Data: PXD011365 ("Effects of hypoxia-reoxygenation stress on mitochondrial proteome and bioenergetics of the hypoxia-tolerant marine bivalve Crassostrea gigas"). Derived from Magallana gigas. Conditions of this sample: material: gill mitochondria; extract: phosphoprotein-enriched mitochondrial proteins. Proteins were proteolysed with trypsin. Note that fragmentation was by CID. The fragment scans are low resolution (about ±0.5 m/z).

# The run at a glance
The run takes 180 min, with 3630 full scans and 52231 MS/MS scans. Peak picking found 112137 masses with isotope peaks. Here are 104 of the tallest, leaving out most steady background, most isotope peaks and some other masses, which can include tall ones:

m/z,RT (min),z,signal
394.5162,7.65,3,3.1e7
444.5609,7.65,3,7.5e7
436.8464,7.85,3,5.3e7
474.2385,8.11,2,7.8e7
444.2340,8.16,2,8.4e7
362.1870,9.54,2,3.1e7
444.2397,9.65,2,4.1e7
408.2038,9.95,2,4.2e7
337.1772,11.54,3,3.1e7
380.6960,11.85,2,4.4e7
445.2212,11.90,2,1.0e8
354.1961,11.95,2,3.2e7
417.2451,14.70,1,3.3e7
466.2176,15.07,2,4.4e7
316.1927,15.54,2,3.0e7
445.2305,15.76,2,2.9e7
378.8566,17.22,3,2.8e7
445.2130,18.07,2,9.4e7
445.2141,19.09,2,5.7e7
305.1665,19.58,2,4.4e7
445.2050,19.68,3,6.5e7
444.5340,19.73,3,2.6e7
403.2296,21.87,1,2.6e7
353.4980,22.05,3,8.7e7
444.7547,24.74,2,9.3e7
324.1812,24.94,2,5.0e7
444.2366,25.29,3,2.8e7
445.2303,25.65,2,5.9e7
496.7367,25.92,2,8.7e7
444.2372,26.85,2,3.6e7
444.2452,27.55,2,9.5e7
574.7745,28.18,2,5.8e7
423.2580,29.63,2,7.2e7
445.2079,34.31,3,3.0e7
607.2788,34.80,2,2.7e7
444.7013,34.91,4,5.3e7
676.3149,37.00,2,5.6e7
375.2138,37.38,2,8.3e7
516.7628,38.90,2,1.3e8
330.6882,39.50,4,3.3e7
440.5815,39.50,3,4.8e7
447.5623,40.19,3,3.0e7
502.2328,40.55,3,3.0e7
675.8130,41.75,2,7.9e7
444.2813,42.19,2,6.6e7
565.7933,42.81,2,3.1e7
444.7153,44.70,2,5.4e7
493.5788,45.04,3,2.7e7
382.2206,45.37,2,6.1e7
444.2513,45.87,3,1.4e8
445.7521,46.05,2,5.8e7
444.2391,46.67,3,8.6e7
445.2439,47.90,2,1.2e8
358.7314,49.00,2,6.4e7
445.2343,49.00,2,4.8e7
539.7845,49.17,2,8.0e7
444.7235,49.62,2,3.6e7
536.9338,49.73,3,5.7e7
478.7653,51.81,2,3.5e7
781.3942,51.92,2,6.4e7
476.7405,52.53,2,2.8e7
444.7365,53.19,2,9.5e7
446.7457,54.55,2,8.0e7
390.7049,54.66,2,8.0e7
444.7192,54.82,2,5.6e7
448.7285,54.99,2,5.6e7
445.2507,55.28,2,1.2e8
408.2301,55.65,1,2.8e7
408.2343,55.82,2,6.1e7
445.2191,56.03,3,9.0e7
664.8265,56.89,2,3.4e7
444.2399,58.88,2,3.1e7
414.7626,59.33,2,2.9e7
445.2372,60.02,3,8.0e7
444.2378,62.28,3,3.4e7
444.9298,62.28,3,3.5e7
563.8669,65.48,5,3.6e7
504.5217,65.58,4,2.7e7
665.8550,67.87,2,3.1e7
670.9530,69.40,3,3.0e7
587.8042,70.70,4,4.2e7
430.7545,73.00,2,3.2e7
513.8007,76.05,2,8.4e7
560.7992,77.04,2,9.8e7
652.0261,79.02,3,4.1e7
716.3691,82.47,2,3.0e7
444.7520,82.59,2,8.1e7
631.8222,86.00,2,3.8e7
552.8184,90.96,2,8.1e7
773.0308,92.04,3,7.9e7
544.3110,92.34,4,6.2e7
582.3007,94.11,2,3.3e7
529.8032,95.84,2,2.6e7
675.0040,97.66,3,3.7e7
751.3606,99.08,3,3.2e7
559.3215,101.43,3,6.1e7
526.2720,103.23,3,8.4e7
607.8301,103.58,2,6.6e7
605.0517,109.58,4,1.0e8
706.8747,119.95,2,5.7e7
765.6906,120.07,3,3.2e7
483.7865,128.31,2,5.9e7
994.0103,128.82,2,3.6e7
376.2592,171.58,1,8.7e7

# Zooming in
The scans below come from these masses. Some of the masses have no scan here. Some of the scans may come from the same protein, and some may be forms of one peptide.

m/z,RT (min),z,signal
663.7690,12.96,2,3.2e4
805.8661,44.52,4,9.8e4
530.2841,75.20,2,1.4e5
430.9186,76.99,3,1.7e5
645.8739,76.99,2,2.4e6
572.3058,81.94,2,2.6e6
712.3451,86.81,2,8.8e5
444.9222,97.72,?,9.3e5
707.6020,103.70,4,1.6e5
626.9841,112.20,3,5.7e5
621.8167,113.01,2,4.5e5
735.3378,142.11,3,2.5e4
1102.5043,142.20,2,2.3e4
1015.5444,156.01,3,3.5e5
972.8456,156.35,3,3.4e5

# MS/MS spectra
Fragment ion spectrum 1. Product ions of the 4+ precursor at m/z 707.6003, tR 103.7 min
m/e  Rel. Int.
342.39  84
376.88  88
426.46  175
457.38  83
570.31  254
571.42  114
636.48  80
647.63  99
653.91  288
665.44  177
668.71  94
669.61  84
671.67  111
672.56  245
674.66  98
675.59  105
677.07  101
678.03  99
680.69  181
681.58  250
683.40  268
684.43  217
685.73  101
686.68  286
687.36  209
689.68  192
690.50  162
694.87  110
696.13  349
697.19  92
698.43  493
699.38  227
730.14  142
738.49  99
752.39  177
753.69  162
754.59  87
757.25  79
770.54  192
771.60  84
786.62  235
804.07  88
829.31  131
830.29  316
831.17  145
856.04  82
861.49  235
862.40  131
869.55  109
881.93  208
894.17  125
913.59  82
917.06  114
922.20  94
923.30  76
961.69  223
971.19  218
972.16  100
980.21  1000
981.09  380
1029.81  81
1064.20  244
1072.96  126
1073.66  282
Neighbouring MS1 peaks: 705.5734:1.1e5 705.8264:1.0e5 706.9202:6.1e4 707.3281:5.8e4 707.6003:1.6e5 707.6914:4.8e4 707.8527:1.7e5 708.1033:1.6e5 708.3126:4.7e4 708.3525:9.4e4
Top hit: RGDQIISVN[Deamidated]GQSLEGC[Carbamidomethyl]THDEAVSILK - likely
Source protein: Multiple PDZ domain protein (A0A8W8NTA1, Magallana gigas), if the peptide is right
Peak identities:
342.39,b6²⁺
570.31,b5
571.42,b5 isotope
665.44,b6-H2O or y12²⁺
683.40,b6
730.14,y13²⁺
752.39,b7-H2O
757.25,b21³⁺
770.54,b7
771.60,b7 isotope
786.62,y14²⁺
830.29,y15²⁺
869.55,b8
894.17,y16²⁺
980.21,y18²⁺
1029.81,y19²⁺
1072.96,y20²⁺

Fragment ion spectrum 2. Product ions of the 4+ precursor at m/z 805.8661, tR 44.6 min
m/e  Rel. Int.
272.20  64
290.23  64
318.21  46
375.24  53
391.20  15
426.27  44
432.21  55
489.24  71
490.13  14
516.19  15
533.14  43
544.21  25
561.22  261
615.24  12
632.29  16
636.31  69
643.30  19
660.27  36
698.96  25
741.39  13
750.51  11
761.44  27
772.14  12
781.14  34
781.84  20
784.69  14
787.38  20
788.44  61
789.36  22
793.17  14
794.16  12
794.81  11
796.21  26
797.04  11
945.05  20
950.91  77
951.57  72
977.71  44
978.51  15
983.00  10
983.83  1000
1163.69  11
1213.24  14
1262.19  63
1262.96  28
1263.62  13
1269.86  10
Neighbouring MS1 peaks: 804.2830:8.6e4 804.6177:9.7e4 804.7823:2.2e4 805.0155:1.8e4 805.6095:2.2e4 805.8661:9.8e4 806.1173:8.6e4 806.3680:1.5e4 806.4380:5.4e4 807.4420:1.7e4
Top hit: unknown

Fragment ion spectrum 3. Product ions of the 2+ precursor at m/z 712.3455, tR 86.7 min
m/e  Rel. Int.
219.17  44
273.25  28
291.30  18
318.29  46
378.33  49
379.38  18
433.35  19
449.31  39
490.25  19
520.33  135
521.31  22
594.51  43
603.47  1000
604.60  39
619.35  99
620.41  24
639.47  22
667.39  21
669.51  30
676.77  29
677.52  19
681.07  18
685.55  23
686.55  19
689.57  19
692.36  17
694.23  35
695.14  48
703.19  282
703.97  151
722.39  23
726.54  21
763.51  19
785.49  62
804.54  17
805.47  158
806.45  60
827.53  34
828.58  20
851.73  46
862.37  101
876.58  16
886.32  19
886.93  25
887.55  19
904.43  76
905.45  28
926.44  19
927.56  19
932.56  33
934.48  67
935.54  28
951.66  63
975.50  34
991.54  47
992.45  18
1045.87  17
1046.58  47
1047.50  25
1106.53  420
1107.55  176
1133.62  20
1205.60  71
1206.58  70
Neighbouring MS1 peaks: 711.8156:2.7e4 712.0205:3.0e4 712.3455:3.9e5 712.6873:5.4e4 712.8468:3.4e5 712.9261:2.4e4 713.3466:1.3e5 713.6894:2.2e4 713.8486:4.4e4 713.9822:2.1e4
Top hit: AFVN[Deamidated]GEWVAASSGK - confident
Source protein: Succinate-semialdehyde dehydrogenase, mitochondrial (CGI_10008392, K1PV02, Magallana gigas)
Peak identities:
219.17,b2
273.25,y3-H2O
318.29,b3
378.33,y4
379.38,y4 isotope
449.31,y5
490.25,b5
520.33,y6
521.31,y6 isotope
603.47,y12²⁺
619.35,b6 or y7
703.19,prec-H2O²⁺
805.47,y8
806.45,y8 isotope
904.43,b8
905.45,b8 isotope
934.48,y9
935.54,y9 isotope
975.50,b9
991.54,y10
992.45,y10 isotope
1046.58,b10
1047.50,b10 isotope
1106.53,y11
1107.55,y11 isotope
1133.62,b11
1205.60,y12

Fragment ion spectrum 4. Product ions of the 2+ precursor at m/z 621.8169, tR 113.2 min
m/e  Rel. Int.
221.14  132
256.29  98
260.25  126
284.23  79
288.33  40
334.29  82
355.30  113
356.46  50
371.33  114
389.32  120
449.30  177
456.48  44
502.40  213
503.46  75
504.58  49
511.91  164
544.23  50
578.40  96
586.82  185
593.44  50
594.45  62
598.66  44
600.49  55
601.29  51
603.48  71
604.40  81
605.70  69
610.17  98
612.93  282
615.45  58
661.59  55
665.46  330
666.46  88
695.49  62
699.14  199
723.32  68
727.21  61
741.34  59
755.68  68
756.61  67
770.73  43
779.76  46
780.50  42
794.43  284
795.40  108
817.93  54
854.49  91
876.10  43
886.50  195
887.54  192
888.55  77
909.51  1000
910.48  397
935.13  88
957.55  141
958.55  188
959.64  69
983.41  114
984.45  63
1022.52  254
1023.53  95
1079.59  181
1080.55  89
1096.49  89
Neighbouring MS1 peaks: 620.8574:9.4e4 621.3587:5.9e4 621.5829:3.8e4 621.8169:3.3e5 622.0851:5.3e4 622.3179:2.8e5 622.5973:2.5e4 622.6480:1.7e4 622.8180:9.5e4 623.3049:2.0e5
Top hit: YGIDEYLEIK - confident
Source protein: Succinate-semialdehyde dehydrogenase, mitochondrial (CGI_10008392, K1PV02, Magallana gigas)
Peak identities:
221.14,b2
260.25,y2
334.29,b3
389.32,y3
449.30,b4
502.40,y4
503.46,y4 isotope
511.91,y8²⁺
578.40,b5
612.93,prec-H2O²⁺
665.46,y5
666.46,y5 isotope
723.32,b6-H2O
741.34,b6
794.43,y6
795.40,y6 isotope
854.49,b7
909.51,y7
910.48,y7 isotope
983.41,b8
984.45,b8 isotope
1022.52,y8
1023.53,y8 isotope
1079.59,y9
1080.55,y9 isotope
1096.49,b9

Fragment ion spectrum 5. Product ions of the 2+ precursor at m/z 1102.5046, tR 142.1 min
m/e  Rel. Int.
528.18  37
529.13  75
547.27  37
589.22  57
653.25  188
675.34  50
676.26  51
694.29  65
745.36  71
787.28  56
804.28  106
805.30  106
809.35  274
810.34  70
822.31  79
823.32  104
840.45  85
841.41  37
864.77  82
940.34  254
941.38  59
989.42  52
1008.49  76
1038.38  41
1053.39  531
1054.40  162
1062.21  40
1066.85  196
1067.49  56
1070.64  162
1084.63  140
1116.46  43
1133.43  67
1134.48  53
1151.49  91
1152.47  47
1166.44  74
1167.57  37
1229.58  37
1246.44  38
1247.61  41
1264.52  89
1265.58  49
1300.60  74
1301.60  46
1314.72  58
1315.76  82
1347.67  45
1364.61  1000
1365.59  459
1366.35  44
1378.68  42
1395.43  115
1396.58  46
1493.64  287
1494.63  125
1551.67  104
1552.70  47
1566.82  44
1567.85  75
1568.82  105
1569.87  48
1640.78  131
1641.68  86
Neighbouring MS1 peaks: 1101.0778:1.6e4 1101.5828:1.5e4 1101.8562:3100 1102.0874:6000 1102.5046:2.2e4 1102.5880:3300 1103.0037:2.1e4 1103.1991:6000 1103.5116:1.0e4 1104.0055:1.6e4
Top hit: STGGNFFEPTILMGVTDDM[Oxidation]R - probable
Source protein: Succinate-semialdehyde dehydrogenase, mitochondrial (CGI_10008392, K1PV02, Magallana gigas)
Peak identities:
547.27,b6-NH3
653.25,y5
694.29,b7-NH3
809.35,y7
810.34,y7 isotope
822.31,b8-H2O
823.32,b8-NH3
840.45,b8
841.41,b8 isotope
940.34,y8
941.38,y8 isotope
1008.49,y18²⁺
1038.38,b10
1053.39,y9
1054.40,y9 isotope
1133.43,b11-H2O
1151.49,b11
1152.47,b11 isotope
1166.44,y10
1167.57,y10 isotope
1247.61,b12-NH3
1264.52,b12
1265.58,b12 isotope
1347.67,y12-NH3
1364.61,y12
1365.59,y12 isotope
1378.68,b13-NH3
1493.64,y13
1494.63,y13 isotope
1551.67,b15
1552.70,b15 isotope
1640.78,y14
1641.68,y14 isotope

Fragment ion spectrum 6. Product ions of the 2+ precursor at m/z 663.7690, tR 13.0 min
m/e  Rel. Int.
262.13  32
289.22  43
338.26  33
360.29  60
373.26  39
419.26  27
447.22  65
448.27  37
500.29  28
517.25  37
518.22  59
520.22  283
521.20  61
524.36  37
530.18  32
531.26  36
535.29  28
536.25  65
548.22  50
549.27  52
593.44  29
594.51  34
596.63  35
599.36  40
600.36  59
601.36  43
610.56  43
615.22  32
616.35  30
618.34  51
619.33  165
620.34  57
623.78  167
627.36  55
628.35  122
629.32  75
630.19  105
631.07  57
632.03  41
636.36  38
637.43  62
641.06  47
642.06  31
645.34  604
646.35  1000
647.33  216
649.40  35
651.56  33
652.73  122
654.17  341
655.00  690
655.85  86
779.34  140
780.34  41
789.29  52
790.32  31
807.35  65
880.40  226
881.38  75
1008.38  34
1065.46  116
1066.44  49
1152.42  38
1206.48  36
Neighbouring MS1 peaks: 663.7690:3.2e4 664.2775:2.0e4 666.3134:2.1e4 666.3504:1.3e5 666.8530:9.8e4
Top hit: C[Propionamide]SGQTC[Carbamidomethyl]VC[Carbamidomethyl]ANR - likely
Source protein: Succinate-semialdehyde dehydrogenase, mitochondrial (CGI_10008392, K1PV02, Magallana gigas), if the peptide is right
Peak identities:
262.13,b2
289.22,y2
360.29,y3
419.26,a4
447.22,b4
520.22,y4
521.20,y4 isotope
530.18,b5-H2O
531.26,b5-NH3
548.22,b5
619.33,y5
620.34,y5 isotope
655.00,prec-H2O²⁺
779.34,y6
780.34,y6 isotope
789.29,b7-H2O
807.35,b7
880.40,y7
881.38,y7 isotope
1008.38,y8
1065.46,y9
1066.44,y9 isotope

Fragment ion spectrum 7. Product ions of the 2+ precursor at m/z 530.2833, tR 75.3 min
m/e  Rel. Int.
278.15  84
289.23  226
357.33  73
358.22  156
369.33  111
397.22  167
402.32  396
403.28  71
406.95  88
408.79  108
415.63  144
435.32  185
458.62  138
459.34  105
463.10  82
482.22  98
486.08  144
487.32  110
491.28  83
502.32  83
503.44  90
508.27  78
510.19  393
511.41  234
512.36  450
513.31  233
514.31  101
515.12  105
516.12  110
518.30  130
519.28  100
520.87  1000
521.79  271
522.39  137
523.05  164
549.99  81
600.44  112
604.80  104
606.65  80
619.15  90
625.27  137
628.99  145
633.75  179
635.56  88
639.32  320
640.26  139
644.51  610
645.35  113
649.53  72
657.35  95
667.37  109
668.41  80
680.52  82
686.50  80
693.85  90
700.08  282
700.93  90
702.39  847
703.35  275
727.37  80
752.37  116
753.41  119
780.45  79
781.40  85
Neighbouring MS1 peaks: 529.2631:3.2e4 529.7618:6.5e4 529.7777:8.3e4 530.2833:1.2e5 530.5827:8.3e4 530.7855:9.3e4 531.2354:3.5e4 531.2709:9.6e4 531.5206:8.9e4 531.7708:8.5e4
Top hit: DNQPGIFIR - probable
Source protein: Multiple PDZ domain protein (A0A8W8NTA1, Magallana gigas)
Peak identities:
358.22,b3
435.32,y3
512.36,b5
520.87,prec-H2O²⁺
625.27,b6
702.39,y6
703.35,y6 isotope

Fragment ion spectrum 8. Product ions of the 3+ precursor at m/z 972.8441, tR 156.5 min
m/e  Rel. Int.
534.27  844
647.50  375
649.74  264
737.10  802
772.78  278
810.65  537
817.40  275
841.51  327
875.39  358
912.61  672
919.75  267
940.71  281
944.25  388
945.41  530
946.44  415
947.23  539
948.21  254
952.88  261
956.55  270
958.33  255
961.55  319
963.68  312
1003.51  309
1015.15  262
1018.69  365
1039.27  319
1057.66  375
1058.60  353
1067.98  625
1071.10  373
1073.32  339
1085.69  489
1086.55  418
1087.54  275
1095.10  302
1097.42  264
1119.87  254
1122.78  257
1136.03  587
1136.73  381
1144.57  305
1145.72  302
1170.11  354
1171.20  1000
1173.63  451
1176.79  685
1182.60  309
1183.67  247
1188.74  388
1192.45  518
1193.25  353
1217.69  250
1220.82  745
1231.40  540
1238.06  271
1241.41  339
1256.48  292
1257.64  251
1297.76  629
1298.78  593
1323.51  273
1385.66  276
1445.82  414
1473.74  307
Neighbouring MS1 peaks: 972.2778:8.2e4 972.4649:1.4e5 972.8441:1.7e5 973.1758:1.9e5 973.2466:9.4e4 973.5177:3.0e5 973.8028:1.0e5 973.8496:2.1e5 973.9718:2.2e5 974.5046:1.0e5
Top hit: VSLELGGNAPFIVFPSADVDAAVLGAMGAK - probable
Source protein: Succinate-semialdehyde dehydrogenase, mitochondrial (CGI_10008392, K1PV02, Magallana gigas)
Peak identities:
534.27,y6
647.50,y7
737.10,y16²⁺
810.65,y17²⁺
817.40,y9
841.51,b9
1003.51,y11
1015.15,b20²⁺
1085.69,b11
1086.55,b11 isotope
1136.03,b23²⁺
1192.45,b24²⁺
1217.69,y13
1220.82,b25²⁺
1256.48,b26²⁺
1297.76,b13
1298.78,b13 isotope
1385.66,b29²⁺

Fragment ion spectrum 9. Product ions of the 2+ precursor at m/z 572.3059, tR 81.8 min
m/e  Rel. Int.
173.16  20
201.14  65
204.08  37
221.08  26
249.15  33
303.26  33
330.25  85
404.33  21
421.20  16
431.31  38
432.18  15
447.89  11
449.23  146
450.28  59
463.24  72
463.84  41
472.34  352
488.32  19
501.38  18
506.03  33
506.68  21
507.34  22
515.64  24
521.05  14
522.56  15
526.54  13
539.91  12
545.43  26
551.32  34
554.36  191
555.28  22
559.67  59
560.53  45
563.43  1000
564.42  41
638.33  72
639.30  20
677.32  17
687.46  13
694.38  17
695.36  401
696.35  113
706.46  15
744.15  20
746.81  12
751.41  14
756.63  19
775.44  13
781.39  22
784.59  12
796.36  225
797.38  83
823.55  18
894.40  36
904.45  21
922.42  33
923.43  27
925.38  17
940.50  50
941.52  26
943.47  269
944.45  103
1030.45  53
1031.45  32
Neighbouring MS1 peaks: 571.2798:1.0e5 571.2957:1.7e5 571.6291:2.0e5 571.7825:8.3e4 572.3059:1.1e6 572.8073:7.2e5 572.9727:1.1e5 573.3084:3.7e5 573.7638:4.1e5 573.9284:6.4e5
Top hit: LSFTGSTFVGK - confident
Source protein: Succinate-semialdehyde dehydrogenase, mitochondrial (CGI_10008392, K1PV02, Magallana gigas)
Peak identities:
173.16,a2
201.14,b2
204.08,y2
303.26,y3
330.25,b3-H2O
431.31,b4-H2O
449.23,b4
450.28,y4
472.34,y9²⁺
551.32,y5
563.43,prec-H2O²⁺
638.33,y6
639.30,y6 isotope
694.38,b7
695.36,y7
696.35,y7 isotope
796.36,y8
797.38,y8 isotope
922.42,b9-H2O
940.50,b9
941.52,b9 isotope
943.47,y9
944.45,y9 isotope
1030.45,y10
1031.45,y10 isotope

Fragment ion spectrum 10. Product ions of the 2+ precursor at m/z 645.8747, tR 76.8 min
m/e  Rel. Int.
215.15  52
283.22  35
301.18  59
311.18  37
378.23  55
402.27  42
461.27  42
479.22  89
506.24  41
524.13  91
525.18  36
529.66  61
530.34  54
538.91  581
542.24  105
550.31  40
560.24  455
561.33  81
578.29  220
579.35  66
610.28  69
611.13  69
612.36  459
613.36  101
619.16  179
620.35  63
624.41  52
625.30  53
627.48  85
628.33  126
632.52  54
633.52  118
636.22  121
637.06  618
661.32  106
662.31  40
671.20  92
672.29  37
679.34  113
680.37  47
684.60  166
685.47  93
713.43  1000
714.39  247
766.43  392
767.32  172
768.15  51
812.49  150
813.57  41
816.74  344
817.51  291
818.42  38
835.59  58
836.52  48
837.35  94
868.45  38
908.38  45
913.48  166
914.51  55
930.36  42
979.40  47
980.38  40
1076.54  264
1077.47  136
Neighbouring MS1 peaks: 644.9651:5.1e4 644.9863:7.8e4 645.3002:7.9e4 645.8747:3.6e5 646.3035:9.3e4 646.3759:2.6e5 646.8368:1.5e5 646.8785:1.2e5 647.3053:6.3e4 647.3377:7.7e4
Top hit: TIYTVTPLVQR - confident
Source protein: Uncharacterized protein (A0A8W8MMU6, Magallana gigas)
Peak identities:
215.15,b2
378.23,b3
402.27,y3
461.27,b4-H2O
479.22,b4
538.91,y9²⁺
550.31,a5
560.24,b5-H2O
561.33,b5-H2O isotope
578.29,b5
579.35,b5 isotope
612.36,y5
613.36,y5 isotope
637.06,prec-H2O²⁺
661.32,b6-H2O
662.31,b6-H2O isotope
679.34,b6
680.37,b6 isotope
713.43,y6
714.39,y6 isotope
812.49,y7
813.57,y7 isotope
913.48,y8
914.51,y8 isotope
1076.54,y9
1077.47,y9 isotope

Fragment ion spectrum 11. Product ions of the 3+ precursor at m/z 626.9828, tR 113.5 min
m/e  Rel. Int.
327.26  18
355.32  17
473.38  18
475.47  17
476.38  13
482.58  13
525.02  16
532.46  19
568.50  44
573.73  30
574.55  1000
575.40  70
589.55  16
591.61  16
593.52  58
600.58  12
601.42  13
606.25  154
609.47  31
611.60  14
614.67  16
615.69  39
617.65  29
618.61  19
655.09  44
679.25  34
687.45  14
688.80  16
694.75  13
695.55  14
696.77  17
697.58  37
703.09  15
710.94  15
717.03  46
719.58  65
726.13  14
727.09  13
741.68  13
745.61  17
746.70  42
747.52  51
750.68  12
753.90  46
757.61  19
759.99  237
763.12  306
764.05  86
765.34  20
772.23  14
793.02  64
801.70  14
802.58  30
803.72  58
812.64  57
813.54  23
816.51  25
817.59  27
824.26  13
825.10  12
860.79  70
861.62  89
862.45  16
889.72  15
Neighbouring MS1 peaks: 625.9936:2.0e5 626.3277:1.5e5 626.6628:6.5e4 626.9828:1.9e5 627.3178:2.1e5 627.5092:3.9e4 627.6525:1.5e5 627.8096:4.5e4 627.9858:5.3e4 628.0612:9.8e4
Top hit: TGPVSEMEVLAHEAVGPR - confident
Source protein: Uncharacterized protein (A0A8W8MMU6, Magallana gigas)
Peak identities:
574.55,y16³⁺
655.09,y12²⁺
719.58,y13²⁺
763.12,y14²⁺
812.64,y15²⁺

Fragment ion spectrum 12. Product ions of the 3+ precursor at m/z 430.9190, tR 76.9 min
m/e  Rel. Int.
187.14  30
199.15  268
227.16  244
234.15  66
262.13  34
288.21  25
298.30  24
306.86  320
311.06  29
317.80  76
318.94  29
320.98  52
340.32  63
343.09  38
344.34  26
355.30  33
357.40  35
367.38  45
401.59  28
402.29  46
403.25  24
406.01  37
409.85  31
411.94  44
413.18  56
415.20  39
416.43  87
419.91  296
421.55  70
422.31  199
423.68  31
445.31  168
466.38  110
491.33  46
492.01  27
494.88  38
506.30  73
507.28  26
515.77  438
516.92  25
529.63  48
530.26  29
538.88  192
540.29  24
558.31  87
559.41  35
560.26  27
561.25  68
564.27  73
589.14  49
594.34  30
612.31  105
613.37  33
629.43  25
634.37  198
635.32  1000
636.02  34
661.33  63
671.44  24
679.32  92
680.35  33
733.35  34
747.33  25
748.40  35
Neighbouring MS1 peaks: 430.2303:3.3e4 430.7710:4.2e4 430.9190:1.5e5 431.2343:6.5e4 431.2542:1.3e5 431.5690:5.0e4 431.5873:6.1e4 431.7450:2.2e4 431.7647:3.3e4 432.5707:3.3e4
The same neutral mass as scan 10, in a different charge state and at about the same time. The peaks in common include that scan's b6, y3, y5 and y9²⁺.
Top hit: TIYTVTPLVQR - confident
Source protein: Uncharacterized protein (A0A8W8MMU6, Magallana gigas)
Peak identities:
187.14,a2
306.86,y5²⁺
402.29,y3
445.31,b8²⁺
538.88,y9²⁺
612.31,y5
613.37,y5 isotope
679.32,b6
680.35,b6 isotope

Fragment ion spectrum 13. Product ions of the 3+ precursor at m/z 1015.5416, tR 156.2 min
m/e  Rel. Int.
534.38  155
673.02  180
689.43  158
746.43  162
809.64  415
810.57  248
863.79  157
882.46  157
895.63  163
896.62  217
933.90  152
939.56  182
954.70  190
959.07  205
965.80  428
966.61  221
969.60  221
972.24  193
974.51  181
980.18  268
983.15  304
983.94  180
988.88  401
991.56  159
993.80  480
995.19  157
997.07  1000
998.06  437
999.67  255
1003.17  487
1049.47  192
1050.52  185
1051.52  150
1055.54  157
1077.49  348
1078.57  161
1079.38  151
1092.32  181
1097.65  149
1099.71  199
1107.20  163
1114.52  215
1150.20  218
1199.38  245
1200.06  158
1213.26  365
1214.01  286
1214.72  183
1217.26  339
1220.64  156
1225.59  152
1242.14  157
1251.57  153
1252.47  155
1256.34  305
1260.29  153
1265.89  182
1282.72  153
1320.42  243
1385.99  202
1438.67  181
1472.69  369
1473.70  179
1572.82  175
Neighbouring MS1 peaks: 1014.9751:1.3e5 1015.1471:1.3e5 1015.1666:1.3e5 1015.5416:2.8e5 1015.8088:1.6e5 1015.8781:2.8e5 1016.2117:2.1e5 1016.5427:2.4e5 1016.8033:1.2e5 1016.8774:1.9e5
Compared with scan 8, the neutral mass is about 128.09 Da heavier. Shared peaks include scan 8's y11 and y13. Moved by the same mass, divided by the ion's charge: scan 8's b24²⁺ to 1256.34 (b25²⁺ here), b26²⁺ to 1320.42 (b27²⁺ here).
Top hit: KVSLELGGNAPFIVFPSADVDAAVLGAMGAK - probable
Source protein: Succinate-semialdehyde dehydrogenase, mitochondrial (CGI_10008392, K1PV02, Magallana gigas)
Peak identities:
746.43,y8
972.24,b19²⁺
1003.17,y11
1049.47,b11-NH3
1114.52,b22²⁺
1150.20,b23²⁺
1199.38,b24²⁺ or y13-H2O
1213.26,b12
1217.26,y13
1256.34,b25²⁺
1320.42,b27²⁺
1385.99,b28²⁺
1472.69,y16
1473.70,y16 isotope
1572.82,b15

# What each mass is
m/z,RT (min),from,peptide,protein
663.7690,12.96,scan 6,C[Propionamide]SGQTC[Carbamidomethyl]VC[Carbamidomethyl]ANR (uncertain),"Succinate-semialdehyde dehydrogenase, mitochondrial (K1PV02), if the peptide is right"
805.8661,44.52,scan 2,not assigned,-
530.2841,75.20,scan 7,DNQPGIFIR,Multiple PDZ domain protein (A0A8W8NTA1)
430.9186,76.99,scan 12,TIYTVTPLVQR,Uncharacterized protein (A0A8W8MMU6)
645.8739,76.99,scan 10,TIYTVTPLVQR,Uncharacterized protein (A0A8W8MMU6)
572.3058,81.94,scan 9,LSFTGSTFVGK,"Succinate-semialdehyde dehydrogenase, mitochondrial (K1PV02)"
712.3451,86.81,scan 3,AFVN[Deamidated]GEWVAASSGK,"Succinate-semialdehyde dehydrogenase, mitochondrial (K1PV02)"
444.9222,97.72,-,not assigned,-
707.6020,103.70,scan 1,RGDQIISVN[Deamidated]GQSLEGC[Carbamidomethyl]THDEAVSILK (uncertain),"Multiple PDZ domain protein (A0A8W8NTA1), if the peptide is right"
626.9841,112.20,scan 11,TGPVSEMEVLAHEAVGPR,Uncharacterized protein (A0A8W8MMU6)
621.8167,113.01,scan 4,YGIDEYLEIK,"Succinate-semialdehyde dehydrogenase, mitochondrial (K1PV02)"
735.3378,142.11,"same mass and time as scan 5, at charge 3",STGGNFFEPTILMGVTDDM[Oxidation]R,"Succinate-semialdehyde dehydrogenase, mitochondrial (K1PV02)"
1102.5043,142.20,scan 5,STGGNFFEPTILMGVTDDM[Oxidation]R,"Succinate-semialdehyde dehydrogenase, mitochondrial (K1PV02)"
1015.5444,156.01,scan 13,KVSLELGGNAPFIVFPSADVDAAVLGAMGAK,"Succinate-semialdehyde dehydrogenase, mitochondrial (K1PV02)"
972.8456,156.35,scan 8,VSLELGGNAPFIVFPSADVDAAVLGAMGAK,"Succinate-semialdehyde dehydrogenase, mitochondrial (K1PV02)"

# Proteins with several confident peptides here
- Scans 3, 4, 5, 8, 9 and 13: 6 peptides of Succinate-semialdehyde dehydrogenase, mitochondrial (CGI_10008392, K1PV02, Magallana gigas). These scans cover residues 47-60, 266-276, 288-318, 398-417 and 503-512 of its 702 residues. Scan 6 may belong here too.
- Scans 10, 11 and 12: 2 peptides of Uncharacterized protein (A0A8W8MMU6, Magallana gigas). These scans cover residues 148-176 of its 185 residues.